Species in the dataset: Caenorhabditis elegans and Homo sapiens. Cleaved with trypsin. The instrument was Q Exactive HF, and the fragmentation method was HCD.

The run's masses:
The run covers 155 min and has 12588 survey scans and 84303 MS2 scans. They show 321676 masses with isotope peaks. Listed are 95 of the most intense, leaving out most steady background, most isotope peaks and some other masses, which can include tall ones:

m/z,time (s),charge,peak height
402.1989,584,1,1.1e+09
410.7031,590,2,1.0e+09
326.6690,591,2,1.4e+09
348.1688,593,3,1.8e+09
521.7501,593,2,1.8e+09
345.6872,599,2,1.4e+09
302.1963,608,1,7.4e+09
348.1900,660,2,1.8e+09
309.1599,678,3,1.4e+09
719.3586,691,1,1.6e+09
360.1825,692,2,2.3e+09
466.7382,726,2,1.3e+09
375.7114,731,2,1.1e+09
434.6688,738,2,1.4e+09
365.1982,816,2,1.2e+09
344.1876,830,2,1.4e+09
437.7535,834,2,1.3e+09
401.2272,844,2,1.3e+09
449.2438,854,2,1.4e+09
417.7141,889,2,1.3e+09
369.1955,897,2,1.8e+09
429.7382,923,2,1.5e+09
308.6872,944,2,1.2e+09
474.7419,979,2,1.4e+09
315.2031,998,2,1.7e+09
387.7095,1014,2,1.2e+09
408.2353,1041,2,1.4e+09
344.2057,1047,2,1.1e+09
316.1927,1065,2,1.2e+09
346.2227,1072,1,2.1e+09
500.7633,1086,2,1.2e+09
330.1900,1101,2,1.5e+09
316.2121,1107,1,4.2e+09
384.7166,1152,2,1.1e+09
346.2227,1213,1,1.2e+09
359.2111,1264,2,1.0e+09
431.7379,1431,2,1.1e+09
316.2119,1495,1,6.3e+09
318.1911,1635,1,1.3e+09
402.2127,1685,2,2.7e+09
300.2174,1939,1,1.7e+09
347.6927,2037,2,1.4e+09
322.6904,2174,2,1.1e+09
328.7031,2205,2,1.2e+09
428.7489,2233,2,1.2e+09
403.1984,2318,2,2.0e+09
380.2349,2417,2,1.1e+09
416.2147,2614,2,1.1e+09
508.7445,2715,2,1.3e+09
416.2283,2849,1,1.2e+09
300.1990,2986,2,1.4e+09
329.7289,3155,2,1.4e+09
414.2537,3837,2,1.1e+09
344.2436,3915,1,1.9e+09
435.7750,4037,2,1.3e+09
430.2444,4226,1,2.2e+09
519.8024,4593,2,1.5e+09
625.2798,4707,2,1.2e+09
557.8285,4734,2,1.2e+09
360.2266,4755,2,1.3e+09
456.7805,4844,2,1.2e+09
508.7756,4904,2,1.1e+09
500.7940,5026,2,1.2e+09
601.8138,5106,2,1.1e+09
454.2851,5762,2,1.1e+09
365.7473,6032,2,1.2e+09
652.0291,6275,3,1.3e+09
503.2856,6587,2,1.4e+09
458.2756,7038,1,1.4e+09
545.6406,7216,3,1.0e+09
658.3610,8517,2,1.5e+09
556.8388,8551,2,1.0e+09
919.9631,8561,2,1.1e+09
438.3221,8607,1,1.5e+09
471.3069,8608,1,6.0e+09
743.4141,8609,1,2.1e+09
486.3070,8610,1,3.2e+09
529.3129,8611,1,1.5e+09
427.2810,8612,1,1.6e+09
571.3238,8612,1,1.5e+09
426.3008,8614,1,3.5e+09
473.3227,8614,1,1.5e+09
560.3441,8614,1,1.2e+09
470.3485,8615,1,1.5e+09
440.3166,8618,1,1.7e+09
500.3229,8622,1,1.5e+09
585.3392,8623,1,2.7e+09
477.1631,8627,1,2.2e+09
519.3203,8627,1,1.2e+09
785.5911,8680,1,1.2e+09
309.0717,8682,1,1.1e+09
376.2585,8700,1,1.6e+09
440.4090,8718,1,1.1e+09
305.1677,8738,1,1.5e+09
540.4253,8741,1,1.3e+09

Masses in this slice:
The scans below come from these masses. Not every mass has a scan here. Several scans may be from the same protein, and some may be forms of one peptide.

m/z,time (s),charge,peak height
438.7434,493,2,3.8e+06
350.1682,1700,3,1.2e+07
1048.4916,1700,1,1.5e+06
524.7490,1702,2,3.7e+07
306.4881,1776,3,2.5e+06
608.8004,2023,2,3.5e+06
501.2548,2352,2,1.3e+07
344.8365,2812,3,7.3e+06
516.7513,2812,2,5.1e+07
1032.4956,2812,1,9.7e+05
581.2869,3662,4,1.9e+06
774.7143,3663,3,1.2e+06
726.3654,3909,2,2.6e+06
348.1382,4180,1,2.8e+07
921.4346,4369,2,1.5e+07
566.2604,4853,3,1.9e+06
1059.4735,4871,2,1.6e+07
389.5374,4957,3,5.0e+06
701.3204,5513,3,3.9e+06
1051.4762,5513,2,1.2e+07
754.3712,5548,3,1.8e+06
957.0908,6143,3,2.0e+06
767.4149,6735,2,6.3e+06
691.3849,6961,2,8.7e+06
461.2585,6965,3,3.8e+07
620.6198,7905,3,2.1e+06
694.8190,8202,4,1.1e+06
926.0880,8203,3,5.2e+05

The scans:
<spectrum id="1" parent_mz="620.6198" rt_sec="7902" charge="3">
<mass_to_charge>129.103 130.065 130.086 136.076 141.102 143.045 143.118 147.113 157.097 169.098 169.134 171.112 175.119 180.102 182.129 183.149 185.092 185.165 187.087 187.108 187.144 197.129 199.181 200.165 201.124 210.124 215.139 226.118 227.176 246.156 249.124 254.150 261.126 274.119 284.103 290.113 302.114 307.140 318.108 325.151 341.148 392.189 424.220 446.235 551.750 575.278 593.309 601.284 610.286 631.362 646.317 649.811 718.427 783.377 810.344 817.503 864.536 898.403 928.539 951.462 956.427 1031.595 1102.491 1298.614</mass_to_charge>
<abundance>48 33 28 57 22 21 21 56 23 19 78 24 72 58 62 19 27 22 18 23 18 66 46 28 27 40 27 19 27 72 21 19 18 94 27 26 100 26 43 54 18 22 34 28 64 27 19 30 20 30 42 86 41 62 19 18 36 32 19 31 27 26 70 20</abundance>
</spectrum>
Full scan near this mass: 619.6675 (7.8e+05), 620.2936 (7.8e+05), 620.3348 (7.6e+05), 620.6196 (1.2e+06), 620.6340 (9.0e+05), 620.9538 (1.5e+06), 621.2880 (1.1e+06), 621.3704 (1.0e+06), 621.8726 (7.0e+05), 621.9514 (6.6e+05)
Rank 1: DWIM[Oxidation]PVGFDHAEAEAR (almost certain, 99%)
Labelled peaks: b(2) (302.11) | a(2) (274.12) | y(12)++ (649.81) | y(2) (246.16) | y(1) (175.12) | y(10) (1102.49) | y(10)++ (551.75) | y(7) (783.38) | y(6) (646.32) | y(8) (898.40) | y(11)++ (601.28) | y(4) (446.24) | y(5) (575.28) | b(2)-H2O (284.10) | y(7)++ (392.19) | y(12) (1298.61) | internal PVG (254.15)

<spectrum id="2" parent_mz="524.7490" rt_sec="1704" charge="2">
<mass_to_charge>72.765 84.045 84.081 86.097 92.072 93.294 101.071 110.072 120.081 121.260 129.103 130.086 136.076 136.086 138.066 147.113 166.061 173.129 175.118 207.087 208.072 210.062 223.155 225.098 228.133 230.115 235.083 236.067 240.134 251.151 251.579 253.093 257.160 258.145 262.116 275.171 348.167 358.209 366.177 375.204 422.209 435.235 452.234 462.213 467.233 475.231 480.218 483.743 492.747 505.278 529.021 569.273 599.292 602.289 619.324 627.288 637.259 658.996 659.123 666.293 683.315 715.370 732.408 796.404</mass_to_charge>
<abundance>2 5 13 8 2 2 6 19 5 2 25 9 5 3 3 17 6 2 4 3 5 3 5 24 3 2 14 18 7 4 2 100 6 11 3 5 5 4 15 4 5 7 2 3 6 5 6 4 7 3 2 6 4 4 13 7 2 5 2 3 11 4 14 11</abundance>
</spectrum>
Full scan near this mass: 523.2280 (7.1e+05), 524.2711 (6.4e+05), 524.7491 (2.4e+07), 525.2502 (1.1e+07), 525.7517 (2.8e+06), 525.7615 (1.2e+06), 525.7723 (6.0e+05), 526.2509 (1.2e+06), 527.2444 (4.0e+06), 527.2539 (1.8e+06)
Rank 1: DHINFM[Oxidation]QK (almost certain, 99%)
Labelled peaks: b(2) (253.09) | y(1)-H2O (129.10) | a(2) (225.10) | imm(H) (110.07) | y(1) (147.11) | b(3) (366.18) | b(2)-H2O (235.08) | y(6)-CH4SO (732.41) | y(5)-CH4SO (619.32) | imm(K-NH3) (84.08) | y(5) (683.32) | y(6) (796.40) | y(2)-NH3 (258.15) | y(1)-NH3 (130.09) | imm(L/I) (86.10) | y(7)-CH4SO++ (435.24) | p-CH4SO++ (492.75) | b(5) (627.29) | b(4) (480.22) | imm(Q) (101.07) | y(2)-H2O (257.16) | y(4) (569.27) | y(7)++ (467.23) | imm(F) (120.08) | internal HI-CO (223.16) | y(2) (275.17) | imm(Q-NH3) (84.05) | y(3) (422.21) | b(3)-H2O (348.17) | internal INF (375.20) | internal HI (251.15) | y(3)-CH4SO (358.21) | a(5) (599.29) | y(5)-NH3 (666.29) | internal IN (228.13) | y(4)-CH4SO (505.28) | internal NF (262.12) | b(4)-H2O (462.21)

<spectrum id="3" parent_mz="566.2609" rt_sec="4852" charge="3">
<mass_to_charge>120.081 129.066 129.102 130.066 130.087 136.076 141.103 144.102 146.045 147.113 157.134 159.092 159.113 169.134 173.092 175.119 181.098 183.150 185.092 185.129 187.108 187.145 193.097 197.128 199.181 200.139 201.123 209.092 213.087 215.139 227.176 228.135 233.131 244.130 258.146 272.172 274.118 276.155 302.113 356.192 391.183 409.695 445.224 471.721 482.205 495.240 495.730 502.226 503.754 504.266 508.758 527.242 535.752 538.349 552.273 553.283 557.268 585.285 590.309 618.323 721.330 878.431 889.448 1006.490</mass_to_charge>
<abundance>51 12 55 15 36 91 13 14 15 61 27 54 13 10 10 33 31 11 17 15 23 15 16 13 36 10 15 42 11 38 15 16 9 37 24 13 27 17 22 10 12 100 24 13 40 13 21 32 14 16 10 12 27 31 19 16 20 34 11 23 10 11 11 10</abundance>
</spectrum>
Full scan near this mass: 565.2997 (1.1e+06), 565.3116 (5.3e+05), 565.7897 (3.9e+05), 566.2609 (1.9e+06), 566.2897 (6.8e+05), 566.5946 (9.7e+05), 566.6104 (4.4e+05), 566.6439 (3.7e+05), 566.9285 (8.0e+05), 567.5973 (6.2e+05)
Rank 1: EPDWVQSEREM[Oxidation]FK (highly likely, 90%)
Labelled peaks: y(1) (147.11) | y(1)-H2O (129.10) | imm(W) (159.09) | imm(F) (120.08) | b(2)-H2O (209.09) | y(1)-NH3 (130.09) | y(9)++ (585.29) | internal SERE (502.23) | y(8)++ (535.75) | y(9)-CH4SO++ (553.28) | y(8)-CH4SO++ (503.75) | y(7)++ (471.72) | y(8)-NH3++ (527.24) | y(7)-CH4SO (878.43) | y(8)-CH4SO (1006.49)

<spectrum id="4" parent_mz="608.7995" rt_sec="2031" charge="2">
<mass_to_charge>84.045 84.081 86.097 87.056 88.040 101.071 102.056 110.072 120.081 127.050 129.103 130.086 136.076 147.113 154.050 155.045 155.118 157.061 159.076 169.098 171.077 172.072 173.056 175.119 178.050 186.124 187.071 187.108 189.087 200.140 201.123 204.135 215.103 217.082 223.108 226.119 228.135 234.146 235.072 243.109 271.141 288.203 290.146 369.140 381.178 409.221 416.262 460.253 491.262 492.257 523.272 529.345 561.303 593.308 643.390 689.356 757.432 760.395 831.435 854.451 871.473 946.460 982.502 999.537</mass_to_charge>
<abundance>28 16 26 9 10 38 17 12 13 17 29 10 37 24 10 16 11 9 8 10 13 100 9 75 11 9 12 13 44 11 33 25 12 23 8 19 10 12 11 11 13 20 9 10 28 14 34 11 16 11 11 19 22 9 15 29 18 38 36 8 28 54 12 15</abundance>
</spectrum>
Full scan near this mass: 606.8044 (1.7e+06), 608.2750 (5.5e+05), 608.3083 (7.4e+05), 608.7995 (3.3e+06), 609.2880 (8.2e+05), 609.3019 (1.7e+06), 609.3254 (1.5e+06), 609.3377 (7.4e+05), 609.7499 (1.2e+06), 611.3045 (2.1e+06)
Rank 1: GNVDAAQTAVDR (almost certain, 99%)
Labelled peaks: b(2) (172.07) | y(1) (175.12) | y(9) (946.46) | imm(Q) (101.07) | y(7) (760.40) | y(8) (831.44) | y(6) (689.36) | imm(Q-NH3) (84.05) | y(5) (561.30) | b(2)-NH3 (155.05) | b(3) (271.14) | y(10)++ (523.27) | y(4) (460.25) | imm(D) (88.04) | b(4)-NH3 (369.14) | y(2) (290.15) | imm(N) (87.06)

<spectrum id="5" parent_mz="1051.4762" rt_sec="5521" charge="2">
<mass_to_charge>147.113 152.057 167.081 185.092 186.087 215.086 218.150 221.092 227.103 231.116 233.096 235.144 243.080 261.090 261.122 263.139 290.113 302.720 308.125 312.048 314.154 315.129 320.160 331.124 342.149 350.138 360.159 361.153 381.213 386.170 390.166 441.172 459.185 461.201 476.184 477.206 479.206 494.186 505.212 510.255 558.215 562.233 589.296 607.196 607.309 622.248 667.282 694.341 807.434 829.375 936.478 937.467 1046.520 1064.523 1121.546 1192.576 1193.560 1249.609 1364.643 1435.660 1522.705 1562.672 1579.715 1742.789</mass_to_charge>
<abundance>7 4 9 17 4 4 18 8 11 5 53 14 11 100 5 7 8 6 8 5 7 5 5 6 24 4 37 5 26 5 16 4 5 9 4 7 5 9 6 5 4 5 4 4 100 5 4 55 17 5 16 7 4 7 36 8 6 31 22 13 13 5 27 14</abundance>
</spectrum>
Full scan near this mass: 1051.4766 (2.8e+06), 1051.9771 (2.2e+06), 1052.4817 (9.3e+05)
Rank 1: EMVYGSADGAGQELSPEYAK (almost certain, 99%)
Labelled peaks: y(5) (607.31) | b(2) (261.09) | y(6) (694.34) | a(2) (233.10) | b(3) (360.16) | y(10) (1121.55) | y(12) (1249.61) | y(16) (1579.72) | y(3) (381.21) | b(3)-H2O (342.15) | y(13) (1364.64) | y(2) (218.15) | internal SP (185.09) | y(7) (807.43) | internal PEY (390.17) | y(8) (936.48) | y(17) (1742.79) | internal VY-CO (235.14) | y(15) (1522.71) | y(14) (1435.66) | internal PE (227.10) | b(2)-H2O (243.08) | internal PEYA (461.20) | internal SP-H2O (167.08) | internal YGS-H2O (290.11) | internal YGS (308.13) | internal YG (221.09) | y(11) (1192.58) | y(1) (147.11) | internal VY (263.14) | y(9) (1064.52) | b(4)-H2O (505.21) | internal GSAD (331.12) | internal GQE (315.13) | b(5)-H2O (562.23) | y(4) (510.26) | internal MV (231.12) | internal AGQE (386.17) | internal VYG (320.16) | b(6) (667.28) | y(9)-H2O (1046.52) | y(5)-H2O (589.30) | internal GQ (186.09)

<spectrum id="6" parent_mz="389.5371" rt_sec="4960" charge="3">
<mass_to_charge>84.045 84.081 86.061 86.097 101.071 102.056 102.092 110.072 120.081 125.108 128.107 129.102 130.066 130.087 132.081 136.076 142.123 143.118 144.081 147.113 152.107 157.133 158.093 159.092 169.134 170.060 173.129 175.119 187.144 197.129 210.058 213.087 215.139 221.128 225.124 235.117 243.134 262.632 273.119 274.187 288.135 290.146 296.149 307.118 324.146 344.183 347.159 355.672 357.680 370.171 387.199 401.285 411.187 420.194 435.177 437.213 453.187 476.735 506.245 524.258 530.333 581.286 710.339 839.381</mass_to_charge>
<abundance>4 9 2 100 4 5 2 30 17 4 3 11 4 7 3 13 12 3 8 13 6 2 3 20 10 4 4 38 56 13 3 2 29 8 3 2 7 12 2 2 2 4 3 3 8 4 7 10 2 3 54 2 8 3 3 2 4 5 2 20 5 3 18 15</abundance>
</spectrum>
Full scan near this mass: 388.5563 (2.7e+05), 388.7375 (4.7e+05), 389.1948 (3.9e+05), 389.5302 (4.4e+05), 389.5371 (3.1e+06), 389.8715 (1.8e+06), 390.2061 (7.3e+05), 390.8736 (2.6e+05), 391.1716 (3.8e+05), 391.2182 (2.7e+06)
Rank 1: LTLEWHPDR (almost certain, 99%)
Labelled peaks: imm(L/I) (86.10) | a(2) (187.14) | y(3) (387.20) | y(1) (175.12) | imm(H) (110.07) | b(2) (215.14) | imm(W) (159.09) | y(4) (524.26) | y(5) (710.34) | y(6) (839.38) | b(2)-H2O (197.13) | y(4)++ (262.63) | y(5)++ (355.67) | y(6)-H2O++ (411.19) | internal WH (324.15) | internal LE (243.13) | y(5)-NH3++ (347.16) | y(7)++ (476.74) | imm(E) (102.06) | internal TLE (344.18) | imm(E-H2O) (84.05) | y(2) (290.15) | internal EWH (453.19) | internal LE-H2O (225.12) | y(6)++ (420.19) | y(1)-NH3 (158.09) | internal WH-CO (296.15) | y(3)-NH3 (370.17) | internal EWH-H2O (435.18) | internal HP (235.12) | y(4)-H2O (506.25) | y(2)-NH3 (273.12) | internal PD (213.09)

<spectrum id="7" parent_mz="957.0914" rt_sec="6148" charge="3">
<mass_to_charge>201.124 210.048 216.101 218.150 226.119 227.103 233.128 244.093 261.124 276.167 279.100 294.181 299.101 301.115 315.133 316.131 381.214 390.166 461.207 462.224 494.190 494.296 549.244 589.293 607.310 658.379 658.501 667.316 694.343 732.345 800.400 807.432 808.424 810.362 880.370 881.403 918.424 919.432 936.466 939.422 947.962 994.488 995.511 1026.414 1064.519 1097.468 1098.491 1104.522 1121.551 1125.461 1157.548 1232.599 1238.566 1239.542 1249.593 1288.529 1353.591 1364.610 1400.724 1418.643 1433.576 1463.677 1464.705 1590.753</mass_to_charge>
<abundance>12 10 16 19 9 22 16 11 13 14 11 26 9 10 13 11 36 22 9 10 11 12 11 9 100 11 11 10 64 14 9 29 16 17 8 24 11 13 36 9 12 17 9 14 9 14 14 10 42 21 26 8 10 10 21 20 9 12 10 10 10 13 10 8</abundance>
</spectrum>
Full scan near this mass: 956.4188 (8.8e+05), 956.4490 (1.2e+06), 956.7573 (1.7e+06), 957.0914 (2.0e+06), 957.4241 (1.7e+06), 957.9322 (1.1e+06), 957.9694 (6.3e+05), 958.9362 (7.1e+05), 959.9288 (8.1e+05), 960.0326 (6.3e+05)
Rank 1: WEDYREM[Oxidation]VYGSADGAGQELSPEYAK picked at isotope +2 (almost certain, 99%)
Labelled peaks: y(5) (607.31) | y(6) (694.34) | y(10) (1121.55) | y(8) (936.47) | y(3) (381.21) | y(7) (807.43) | internal PEY (390.17) | internal PE (227.10) | b(8) (1125.46) | y(12) (1249.59) | b(9) (1288.53) | y(2) (218.15) | a(8) (1097.47) | b(7) (1026.41) | y(8)-NH3 (919.43) | internal GQE (315.13) | y(13) (1364.61) | y(2)-NH3 (201.12) | b(2) (316.13) | internal DY (279.10) | internal ADG (244.09) | internal DGAG (301.12) | y(14)-NH3 (1418.64) | y(10)-NH3 (1104.52) | internal PEYA (461.21) | y(9) (1064.52) | y(5)-H2O (589.29) | y(12)-NH3 (1232.60)

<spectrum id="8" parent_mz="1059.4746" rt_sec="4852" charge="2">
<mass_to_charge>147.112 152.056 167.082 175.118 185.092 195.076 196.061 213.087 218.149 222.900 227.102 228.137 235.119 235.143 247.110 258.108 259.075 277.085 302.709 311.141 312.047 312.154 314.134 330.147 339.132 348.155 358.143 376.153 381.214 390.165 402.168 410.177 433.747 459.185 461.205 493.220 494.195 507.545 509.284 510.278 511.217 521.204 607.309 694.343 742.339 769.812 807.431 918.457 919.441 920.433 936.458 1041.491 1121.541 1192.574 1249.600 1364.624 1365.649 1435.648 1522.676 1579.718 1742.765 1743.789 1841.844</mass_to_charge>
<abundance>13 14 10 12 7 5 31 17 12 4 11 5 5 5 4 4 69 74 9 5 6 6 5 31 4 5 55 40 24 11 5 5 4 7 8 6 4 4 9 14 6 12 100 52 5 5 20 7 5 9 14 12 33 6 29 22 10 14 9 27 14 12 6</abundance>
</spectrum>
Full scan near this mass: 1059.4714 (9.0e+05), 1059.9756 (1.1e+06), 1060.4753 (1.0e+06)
Against scan 5, the neutral mass is about 16.00 Da heavier. Recurring here: that scan's y(10), y(11), y(12), y(13), y(14), y(15), y(16) and y(17). Moved by the same mass: that scan's b(2) to 277.09, b(3) to 376.15.
Rank 1: EM[Oxidation]VYGSADGAGQELSPEYAK (almost certain, 99%)
Labelled peaks: y(5) (607.31) | b(2) (277.09) | b(2)-H2O (259.08) | b(3)-H2O (358.14) | y(6) (694.34) | b(3) (376.15) | y(10) (1121.54) | y(12) (1249.60) | y(16) (1579.72) | y(3) (381.21) | y(13) (1364.62) | y(7) (807.43) | b(2)-CH4SO (213.09) | y(17) (1742.77) | y(8) (936.46) | y(14) (1435.65) | y(1) (147.11) | y(2) (218.15) | b(4)-H2O (521.20) | internal PE (227.10) | internal PEY (390.17) | internal SP-H2O (167.08) | y(15) (1522.68) | internal SP (185.09) | y(8)-H2O (918.46) | y(18) (1841.84) | y(4)-NH3 (493.22) | y(11) (1192.57) | b(3)-CH4SO (312.15) | y(8)-NH3 (919.44) | a(3) (348.16) | internal SPE (314.13) | internal M[Oxidation]V (247.11) | internal QE (258.11)

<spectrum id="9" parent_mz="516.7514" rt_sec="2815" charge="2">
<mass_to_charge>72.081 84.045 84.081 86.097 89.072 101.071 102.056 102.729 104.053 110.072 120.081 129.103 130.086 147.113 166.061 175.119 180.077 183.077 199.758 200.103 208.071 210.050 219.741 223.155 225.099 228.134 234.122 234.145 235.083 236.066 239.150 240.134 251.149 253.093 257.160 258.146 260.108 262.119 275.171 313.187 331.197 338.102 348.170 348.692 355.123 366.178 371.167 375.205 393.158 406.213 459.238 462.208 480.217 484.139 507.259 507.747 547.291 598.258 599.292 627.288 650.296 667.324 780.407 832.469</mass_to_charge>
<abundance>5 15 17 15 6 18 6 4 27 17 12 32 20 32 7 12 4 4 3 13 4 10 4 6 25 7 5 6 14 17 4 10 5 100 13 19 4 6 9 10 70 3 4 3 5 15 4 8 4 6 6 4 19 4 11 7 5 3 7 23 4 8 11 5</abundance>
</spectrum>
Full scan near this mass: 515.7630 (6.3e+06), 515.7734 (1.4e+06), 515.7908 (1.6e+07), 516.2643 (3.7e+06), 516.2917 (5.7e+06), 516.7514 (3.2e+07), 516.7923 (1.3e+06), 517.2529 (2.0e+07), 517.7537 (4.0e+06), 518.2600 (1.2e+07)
Against scan 2, the neutral mass is about 16.00 Da lighter. The peaks in common include scan 2's b(2), b(3), b(4), b(5), y(1) and y(2). Shifted by that mass, divided by the ion's charge: that scan's y(3) to 406.21, y(5) to 667.32, y(6) to 780.41, y(7)++ to 459.24.
Rank 1: DHINFMQK (almost certain, 99%)
Labelled peaks: b(2) (253.09) | y(1)-H2O (129.10) | y(1) (147.11) | imm(M) (104.05) | a(2) (225.10) | b(5) (627.29) | y(1)-NH3 (130.09) | b(4) (480.22) | y(2)-NH3 (258.15) | imm(Q) (101.07) | imm(K-NH3) (84.08) | imm(H) (110.07) | b(3) (366.18) | imm(L/I) (86.10) | imm(Q-NH3) (84.05) | b(2)-H2O (235.08) | y(2)-H2O (257.16) | imm(F) (120.08) | y(6) (780.41) | y(2) (275.17) | internal INF (375.21) | y(5) (667.32) | a(5) (599.29) | p-H2O++ (507.75) | internal IN (228.13) | y(3) (406.21) | internal NF (262.12) | internal HI-CO (223.16) | y(7)++ (459.24) | internal HI (251.15) | internal NF-CO (234.12) | b(4)-H2O (462.21) | internal MQ (260.11) | b(3)-H2O (348.17) | internal NFM (393.16) | y(5)-NH3 (650.30)

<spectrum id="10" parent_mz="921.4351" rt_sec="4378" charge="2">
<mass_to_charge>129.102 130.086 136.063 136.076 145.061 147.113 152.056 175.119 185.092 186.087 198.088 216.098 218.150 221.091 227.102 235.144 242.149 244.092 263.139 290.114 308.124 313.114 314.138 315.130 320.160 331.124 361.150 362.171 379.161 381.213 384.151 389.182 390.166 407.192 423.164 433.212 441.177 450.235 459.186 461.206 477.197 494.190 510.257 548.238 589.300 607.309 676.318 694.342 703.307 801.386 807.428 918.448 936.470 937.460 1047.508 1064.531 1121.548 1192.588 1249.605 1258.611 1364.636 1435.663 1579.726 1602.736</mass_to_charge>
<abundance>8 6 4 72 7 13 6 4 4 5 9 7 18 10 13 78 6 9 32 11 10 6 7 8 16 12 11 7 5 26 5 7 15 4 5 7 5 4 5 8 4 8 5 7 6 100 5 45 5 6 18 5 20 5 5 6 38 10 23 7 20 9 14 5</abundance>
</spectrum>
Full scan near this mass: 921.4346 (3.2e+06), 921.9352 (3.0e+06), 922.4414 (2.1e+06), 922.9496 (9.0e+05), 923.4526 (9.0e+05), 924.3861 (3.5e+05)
Against scan 5, the neutral mass is about 260.08 Da lighter. The peaks in common include scan 5's y(8), y(9), y(10), y(11), y(12), y(13), y(14) and y(16). Shifted by that mass: that scan's b(6) to 407.19 (b(4) here).
Rank 1: VYGSADGAGQELSPEYAK (almost certain, 99%)
Labelled peaks: y(5) (607.31) | a(2) (235.14) | imm(Y) (136.08) | y(6) (694.34) | y(10) (1121.55) | b(2) (263.14) | y(3) (381.21) | y(12) (1249.61) | y(13) (1364.64) | y(8) (936.47) | y(7) (807.43) | y(2) (218.15) | b(3) (320.16) | internal PEY (390.17) | y(16) (1579.73) | internal PE (227.10) | y(1) (147.11) | internal GSAD (331.12) | internal YGS-H2O (290.11) | y(11) (1192.59) | internal YGS (308.12) | internal YG (221.09) | y(14) (1435.66) | internal ADG (244.09) | internal GSA-H2O (198.09) | internal GQE (315.13) | internal PEYA (461.21) | y(1)-H2O (129.10) | b(4)-H2O (389.18) | internal GS (145.06) | internal GSA (216.10) | internal SPE (314.14) | y(5)-H2O (589.30) | y(9) (1064.53) | y(1)-NH3 (130.09) | y(4) (510.26) | internal GQ (186.09) | b(8)-H2O (703.31) | internal YGSA (379.16) | y(9)-NH3 (1047.51) | b(4) (407.19) | internal SPEY (477.20) | internal SP (185.09)

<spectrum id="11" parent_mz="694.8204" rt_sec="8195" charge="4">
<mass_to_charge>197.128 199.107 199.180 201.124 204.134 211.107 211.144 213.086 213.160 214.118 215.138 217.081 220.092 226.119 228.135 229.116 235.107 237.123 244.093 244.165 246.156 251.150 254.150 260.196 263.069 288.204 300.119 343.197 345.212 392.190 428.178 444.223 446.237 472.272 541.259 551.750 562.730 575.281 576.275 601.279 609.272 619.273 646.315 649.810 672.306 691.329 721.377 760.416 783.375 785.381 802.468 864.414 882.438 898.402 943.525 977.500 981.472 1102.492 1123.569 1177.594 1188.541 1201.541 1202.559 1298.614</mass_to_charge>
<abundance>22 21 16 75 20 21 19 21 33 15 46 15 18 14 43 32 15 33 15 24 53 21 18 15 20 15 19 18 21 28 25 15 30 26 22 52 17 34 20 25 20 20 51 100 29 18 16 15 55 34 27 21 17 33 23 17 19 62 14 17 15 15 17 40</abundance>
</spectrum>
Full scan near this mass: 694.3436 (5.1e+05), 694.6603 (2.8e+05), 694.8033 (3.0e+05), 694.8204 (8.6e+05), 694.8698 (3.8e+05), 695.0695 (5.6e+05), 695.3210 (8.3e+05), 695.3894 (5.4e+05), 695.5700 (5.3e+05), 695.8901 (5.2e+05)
Against scan 1, this peptide measures about 916.41 Da heavier. The peaks in common include scan 1's y(7), y(7)++, y(8), y(10), y(10)++, y(11)++, y(12) and y(12)++.
Rank 1: LNQEEM[Oxidation]RDWIM[Oxidation]PVGFDHAEAEAR (highly likely, 90%)
Labelled peaks: y(12)++ (649.81) | y(10) (1102.49) | y(7) (783.38) | y(2) (246.16) | y(10)++ (551.75) | y(6) (646.32) | b(2) (228.14) | y(12) (1298.61) | y(5) (575.28) | y(8) (898.40) | y(4) (446.24) | y(7)++ (392.19) | y(11)++ (601.28) | b(2)-NH3 (211.11) | internal PVG (254.15)

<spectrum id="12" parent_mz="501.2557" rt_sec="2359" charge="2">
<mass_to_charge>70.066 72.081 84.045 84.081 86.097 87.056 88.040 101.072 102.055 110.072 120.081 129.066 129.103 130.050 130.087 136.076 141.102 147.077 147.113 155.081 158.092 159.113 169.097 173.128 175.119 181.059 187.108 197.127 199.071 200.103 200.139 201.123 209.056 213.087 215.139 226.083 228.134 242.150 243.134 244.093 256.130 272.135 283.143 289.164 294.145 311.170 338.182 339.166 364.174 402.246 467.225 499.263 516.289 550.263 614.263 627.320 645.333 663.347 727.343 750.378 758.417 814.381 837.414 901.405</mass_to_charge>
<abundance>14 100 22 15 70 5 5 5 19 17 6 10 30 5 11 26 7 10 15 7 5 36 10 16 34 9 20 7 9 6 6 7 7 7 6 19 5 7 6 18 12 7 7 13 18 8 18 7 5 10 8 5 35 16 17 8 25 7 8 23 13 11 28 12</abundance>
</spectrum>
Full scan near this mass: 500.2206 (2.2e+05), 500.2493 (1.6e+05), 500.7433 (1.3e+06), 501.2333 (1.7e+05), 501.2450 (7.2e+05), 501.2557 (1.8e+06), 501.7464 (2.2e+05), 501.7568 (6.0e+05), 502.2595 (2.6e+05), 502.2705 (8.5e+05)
Rank 1: ENLENLNR (almost certain, 99%)
Labelled peaks: imm(L/I) (86.10) | y(4) (516.29) | y(1) (175.12) | y(5) (645.33) | imm(E-H2O) (84.05) | b(2)-H2O (226.08) | a(1) (102.06) | b(2) (244.09) | y(6) (758.42) | y(2) (289.16) | y(3) (402.25) | y(5)-H2O (627.32) | y(2)-NH3 (272.14) | b(3)-H2O (339.17) | y(1)-NH3 (158.09) | y(4)-NH3 (499.26) | imm(N) (87.06)
Probably mixed in: VSSLM[Oxidation]EYR [z=2] - b(2) (187.11) | y(2) (338.18) | y(3) (467.23) | y(4) (614.26) | y(5) (727.34) | y(6) (814.38) | y(7) (901.41)

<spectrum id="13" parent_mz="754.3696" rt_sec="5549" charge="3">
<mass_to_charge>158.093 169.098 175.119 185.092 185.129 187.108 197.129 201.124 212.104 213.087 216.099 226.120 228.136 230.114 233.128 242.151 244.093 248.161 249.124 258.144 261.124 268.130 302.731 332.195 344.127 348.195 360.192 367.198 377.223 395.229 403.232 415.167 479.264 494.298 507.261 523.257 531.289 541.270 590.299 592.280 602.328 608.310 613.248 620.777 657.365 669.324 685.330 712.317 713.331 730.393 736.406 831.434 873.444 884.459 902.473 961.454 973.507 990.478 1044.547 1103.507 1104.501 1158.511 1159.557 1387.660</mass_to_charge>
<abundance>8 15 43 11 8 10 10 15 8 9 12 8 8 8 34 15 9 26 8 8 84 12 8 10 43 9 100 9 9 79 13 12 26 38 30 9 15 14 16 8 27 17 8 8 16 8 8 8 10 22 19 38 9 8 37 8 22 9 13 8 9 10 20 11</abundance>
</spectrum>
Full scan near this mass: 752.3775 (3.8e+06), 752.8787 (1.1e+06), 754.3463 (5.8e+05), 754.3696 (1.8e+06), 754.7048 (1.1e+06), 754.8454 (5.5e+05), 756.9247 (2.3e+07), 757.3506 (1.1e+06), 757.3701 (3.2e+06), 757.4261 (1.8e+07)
Rank 1: VSSPSTVSQPMDAAATQAQLDR picked at isotope +1 (almost certain, 99%)
Labelled peaks: internal PMD (344.13) | y(1) (175.12) | y(7) (831.43) | y(8) (902.47) | y(5) (602.33) | y(6) (730.39) | y(9) (973.51) | b(2)-H2O (169.10) | y(4) (531.29) | b(6)-H2O (541.27) | y(10) (1044.55) | y(3) (403.23) | internal PMDA (415.17) | y(13) (1387.66) | b(2) (187.11) | b(9) (873.44) | y(1)-NH3 (158.09) | y(13)-H2O++ (685.33) | y(8)-H2O (884.46)

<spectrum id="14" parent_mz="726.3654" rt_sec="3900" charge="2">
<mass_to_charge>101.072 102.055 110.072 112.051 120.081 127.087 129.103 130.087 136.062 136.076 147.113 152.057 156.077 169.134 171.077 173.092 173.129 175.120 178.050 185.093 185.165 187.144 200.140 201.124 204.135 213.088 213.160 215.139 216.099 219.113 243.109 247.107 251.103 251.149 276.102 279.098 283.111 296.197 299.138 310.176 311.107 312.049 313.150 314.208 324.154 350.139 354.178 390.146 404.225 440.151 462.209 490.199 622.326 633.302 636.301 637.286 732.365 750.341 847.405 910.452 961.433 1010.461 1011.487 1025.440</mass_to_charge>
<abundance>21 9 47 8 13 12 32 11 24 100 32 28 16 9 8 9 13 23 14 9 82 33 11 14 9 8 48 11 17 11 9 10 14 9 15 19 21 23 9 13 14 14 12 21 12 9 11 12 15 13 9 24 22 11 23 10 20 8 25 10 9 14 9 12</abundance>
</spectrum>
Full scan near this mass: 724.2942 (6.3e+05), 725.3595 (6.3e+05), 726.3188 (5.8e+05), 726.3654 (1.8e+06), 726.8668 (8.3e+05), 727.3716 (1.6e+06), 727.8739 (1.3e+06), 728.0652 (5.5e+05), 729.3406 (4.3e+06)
Rank 1: unknown

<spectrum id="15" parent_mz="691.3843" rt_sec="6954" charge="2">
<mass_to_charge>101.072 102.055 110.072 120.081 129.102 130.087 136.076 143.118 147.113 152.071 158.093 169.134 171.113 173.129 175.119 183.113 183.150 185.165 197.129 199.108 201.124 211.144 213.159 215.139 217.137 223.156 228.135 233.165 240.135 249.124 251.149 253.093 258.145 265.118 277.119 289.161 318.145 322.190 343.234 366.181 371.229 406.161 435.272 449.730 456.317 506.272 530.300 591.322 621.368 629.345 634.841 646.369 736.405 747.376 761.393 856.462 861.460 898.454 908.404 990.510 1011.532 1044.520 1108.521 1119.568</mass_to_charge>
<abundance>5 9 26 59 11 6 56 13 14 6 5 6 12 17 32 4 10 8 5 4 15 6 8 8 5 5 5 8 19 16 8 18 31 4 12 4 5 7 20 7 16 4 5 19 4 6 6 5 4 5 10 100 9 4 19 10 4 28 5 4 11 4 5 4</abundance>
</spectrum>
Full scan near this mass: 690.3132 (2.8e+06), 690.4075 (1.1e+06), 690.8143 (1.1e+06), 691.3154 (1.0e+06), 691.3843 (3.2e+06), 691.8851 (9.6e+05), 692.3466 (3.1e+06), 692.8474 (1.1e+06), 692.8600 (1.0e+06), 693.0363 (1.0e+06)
Rank 1: LSGLLHDPLFNR (almost certain, 99%)
Labelled peaks: y(5) (646.37) | imm(F) (120.08) | y(1) (175.12) | b(3) (258.15) | y(7) (898.45) | imm(H) (110.07) | a(4) (343.23) | y(6) (761.39) | b(3)-H2O (240.14) | y(7)++ (449.73) | internal HD (253.09) | a(2) (173.13) | b(4) (371.23) | b(2) (201.12) | internal GL-CO (143.12) | internal GL (171.11) | y(8) (1011.53) | y(11)++ (634.84) | internal PL-CO (183.15) | b(7) (736.41) | internal LH (251.15) | y(8)++ (506.27) | internal PL (211.14) | y(5)-NH3 (629.35) | y(1)-NH3 (158.09) | y(10)++ (591.32) | internal LH-CO (223.16) | b(6) (621.37) | y(2) (289.16) | b(2)-H2O (183.11)

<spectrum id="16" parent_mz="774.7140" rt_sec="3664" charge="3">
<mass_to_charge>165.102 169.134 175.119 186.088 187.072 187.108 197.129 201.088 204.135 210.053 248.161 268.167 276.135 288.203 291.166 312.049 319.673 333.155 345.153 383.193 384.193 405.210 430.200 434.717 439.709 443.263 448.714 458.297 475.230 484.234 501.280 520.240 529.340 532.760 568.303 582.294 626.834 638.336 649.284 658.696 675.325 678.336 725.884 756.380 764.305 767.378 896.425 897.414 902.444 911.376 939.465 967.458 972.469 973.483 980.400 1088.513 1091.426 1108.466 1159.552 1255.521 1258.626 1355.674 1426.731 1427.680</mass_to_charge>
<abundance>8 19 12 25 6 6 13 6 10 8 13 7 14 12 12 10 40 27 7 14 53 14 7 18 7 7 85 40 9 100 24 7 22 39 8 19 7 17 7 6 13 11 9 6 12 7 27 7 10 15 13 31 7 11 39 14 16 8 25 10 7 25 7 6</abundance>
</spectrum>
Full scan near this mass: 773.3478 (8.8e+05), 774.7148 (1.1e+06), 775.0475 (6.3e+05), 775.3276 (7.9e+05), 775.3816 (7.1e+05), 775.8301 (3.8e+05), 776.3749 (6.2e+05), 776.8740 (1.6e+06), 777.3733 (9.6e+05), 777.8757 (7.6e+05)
Rank 1: RVSSAHEEAPVADAEEDAPLTK (almost certain, 99%)
Labelled peaks: b(9)++ (484.23) | b(8)++ (448.71) | b(7)++ (384.19) | b(6)++ (319.67) | y(4) (458.30) | b(10)++ (532.76) | b(9) (967.46) | b(8) (896.43) | y(11) (1159.55) | y(13) (1355.67) | b(5) (501.28) | y(5) (529.34) | b(11)++ (582.29) | internal PV-CO (169.13) | b(6) (638.34) | internal PVAD (383.19) | y(10) (1088.51) | y(2) (248.16) | a(9) (939.47) | internal PV (197.13) | b(13)++ (675.33) | y(13)++ (678.34) | y(9) (973.48) | y(8) (902.44) | b(9)-H2O++ (475.23) | y(12) (1258.63) | internal APV (268.17) | b(7) (767.38) | b(17)++ (897.41) | b(8)-H2O++ (439.71) | y(7)-NH3 (756.38) | internal AD (187.07) | internal EA (201.09) | internal VS (187.11)

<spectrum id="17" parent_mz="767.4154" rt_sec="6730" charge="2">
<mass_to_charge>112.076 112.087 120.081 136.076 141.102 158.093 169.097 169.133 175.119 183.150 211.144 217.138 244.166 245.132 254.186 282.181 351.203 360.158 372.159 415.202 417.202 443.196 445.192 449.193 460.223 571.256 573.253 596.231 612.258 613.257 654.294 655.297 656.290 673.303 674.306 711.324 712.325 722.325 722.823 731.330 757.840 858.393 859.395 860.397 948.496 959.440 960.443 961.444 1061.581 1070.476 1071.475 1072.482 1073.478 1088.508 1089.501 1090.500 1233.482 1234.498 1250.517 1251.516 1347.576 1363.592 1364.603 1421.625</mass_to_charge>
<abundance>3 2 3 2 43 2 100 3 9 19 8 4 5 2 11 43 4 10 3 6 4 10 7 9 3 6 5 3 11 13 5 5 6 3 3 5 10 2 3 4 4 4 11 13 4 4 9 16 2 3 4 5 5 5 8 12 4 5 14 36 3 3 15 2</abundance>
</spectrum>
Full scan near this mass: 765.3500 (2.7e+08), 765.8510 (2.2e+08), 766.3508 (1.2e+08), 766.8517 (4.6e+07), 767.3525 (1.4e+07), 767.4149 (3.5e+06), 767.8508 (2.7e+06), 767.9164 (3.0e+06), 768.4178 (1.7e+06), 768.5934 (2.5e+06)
Rank 1: LMDILATSTTTAAPK (less likely, 35%)
Labelled peaks: b(3) (360.16) | y(2) (244.17) | a(2) (217.14) | y(10) (948.50) | b(2) (245.13) | y(11) (1061.58)

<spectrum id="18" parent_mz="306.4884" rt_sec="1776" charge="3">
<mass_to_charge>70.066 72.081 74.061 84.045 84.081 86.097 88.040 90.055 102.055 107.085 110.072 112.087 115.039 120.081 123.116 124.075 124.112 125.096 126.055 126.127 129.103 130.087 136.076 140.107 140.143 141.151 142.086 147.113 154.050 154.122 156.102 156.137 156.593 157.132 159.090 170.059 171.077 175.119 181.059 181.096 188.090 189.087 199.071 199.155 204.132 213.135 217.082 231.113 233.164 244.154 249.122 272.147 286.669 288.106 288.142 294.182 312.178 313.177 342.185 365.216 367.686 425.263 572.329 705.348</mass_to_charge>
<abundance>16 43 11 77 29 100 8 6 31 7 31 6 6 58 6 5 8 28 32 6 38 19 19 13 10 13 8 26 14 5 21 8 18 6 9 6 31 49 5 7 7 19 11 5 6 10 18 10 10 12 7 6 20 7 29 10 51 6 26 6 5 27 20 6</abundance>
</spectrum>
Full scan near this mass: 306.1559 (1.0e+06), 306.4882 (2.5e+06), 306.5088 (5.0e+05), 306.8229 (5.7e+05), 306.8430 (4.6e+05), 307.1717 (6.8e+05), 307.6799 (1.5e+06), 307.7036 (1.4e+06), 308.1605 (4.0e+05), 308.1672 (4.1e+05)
Rank 1: ESEFLHR (almost certain, 98%)
Labelled peaks: imm(L/I) (86.10) | imm(E-H2O) (84.05) | imm(F) (120.08) | y(2) (312.18) | y(1) (175.12) | a(1) (102.06) | imm(H) (110.07) | y(3) (425.26) | y(5)-H2O++ (342.19) | y(4)++ (286.67) | y(4) (572.33) | a(2) (189.09) | y(2)++ (156.59) | b(2) (217.08) | b(2)-H2O (199.07) | y(3)++ (213.14) | imm(R-NH3) (112.09)

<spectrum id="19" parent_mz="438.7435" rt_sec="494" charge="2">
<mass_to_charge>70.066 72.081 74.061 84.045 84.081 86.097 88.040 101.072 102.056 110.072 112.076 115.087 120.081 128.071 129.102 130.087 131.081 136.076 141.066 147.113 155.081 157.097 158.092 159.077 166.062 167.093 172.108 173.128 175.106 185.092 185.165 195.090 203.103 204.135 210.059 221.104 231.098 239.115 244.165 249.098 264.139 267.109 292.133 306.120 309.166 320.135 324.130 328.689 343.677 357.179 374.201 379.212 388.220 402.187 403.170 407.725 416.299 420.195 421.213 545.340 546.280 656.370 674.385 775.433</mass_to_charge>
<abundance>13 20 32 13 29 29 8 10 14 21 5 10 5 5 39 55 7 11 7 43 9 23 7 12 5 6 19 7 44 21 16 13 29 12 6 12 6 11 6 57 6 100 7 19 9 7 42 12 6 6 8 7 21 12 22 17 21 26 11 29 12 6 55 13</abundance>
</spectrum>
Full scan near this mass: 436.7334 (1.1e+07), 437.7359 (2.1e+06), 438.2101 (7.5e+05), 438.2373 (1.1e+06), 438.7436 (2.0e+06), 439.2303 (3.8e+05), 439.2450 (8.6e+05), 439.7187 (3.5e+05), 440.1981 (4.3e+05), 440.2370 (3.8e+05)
Rank 1: TTELREK (more likely than not, 75%)
Labelled peaks: y(5) (674.39) | y(1)-NH3 (130.09) | a(2) (175.11) | y(1) (147.11) | y(1)-H2O (129.10) | a(1) (74.06) | imm(L/I) (86.10) | imm(K-NH3) (84.08) | b(2) (203.10) | y(4) (545.34) | b(2)-H2O (185.09) | y(6)++ (388.22) | imm(E) (102.06) | imm(E-H2O) (84.05) | y(6) (775.43) | y(5)-H2O++ (328.69) | y(6)-H2O++ (379.21) | y(5)-H2O (656.37) | b(6)-NH3++ (357.18)

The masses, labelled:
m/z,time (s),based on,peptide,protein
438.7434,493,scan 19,TTELREK (uncertain),"F54F2.9, if the peptide is right"
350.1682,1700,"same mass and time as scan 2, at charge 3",DHINFM[Oxidation]QK,calu-1
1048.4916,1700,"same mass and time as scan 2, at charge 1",DHINFM[Oxidation]QK,calu-1
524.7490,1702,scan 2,DHINFM[Oxidation]QK,calu-1
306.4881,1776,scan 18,ESEFLHR,B0035.15
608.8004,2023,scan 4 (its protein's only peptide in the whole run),GNVDAAQTAVDR,LUC7 related splicing factor homolog (H2L0S8) (rests on one peptide)
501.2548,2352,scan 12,ENLENLNR,fard-1
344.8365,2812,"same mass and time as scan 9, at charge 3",DHINFMQK,calu-1
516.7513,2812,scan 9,DHINFMQK,calu-1
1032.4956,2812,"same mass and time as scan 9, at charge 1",DHINFMQK,calu-1
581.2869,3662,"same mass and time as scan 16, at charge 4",RVSSAHEEAPVADAEEDAPLTK,T28D9.1
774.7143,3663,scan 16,RVSSAHEEAPVADAEEDAPLTK,T28D9.1
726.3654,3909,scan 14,unknown,-
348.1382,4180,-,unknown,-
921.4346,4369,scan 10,VYGSADGAGQELSPEYAK,calu-1
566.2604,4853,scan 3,EPDWVQSEREM[Oxidation]FK,calu-1
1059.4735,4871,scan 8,EM[Oxidation]VYGSADGAGQELSPEYAK,calu-1
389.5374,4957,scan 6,LTLEWHPDR,F54F2.9
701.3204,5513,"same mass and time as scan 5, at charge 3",EMVYGSADGAGQELSPEYAK,calu-1
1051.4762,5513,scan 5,EMVYGSADGAGQELSPEYAK,calu-1
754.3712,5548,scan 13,VSSPSTVSQPMDAAATQAQLDR picked at isotope +1,dli-1
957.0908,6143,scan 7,WEDYREM[Oxidation]VYGSADGAGQELSPEYAK picked at isotope +2,calu-1
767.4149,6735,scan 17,LMDILATSTTTAAPK (only a guess),"dli-1, if the peptide is right"
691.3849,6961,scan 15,LSGLLHDPLFNR,fard-1
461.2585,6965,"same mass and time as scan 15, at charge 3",LSGLLHDPLFNR,fard-1
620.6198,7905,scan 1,DWIM[Oxidation]PVGFDHAEAEAR,calu-1
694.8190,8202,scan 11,LNQEEM[Oxidation]RDWIM[Oxidation]PVGFDHAEAEAR,calu-1
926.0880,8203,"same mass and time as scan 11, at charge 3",LNQEEM[Oxidation]RDWIM[Oxidation]PVGFDHAEAEAR,calu-1

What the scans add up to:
- Scans 1, 2, 3, 5, 7, 8, 9, 10 and 11: 7 peptides of Reticulocalbin-3 (calu-1, G5EBH7). These scans cover residues 87-94, 120-144, 223-235 and 246-268 of its 314 residues.
- Scans 12 and 15: 2 peptides of Fatty acyl-CoA reductase (fard-1, Q9TZL9). These scans cover residues 57-68 and 449-456 of its 536 residues.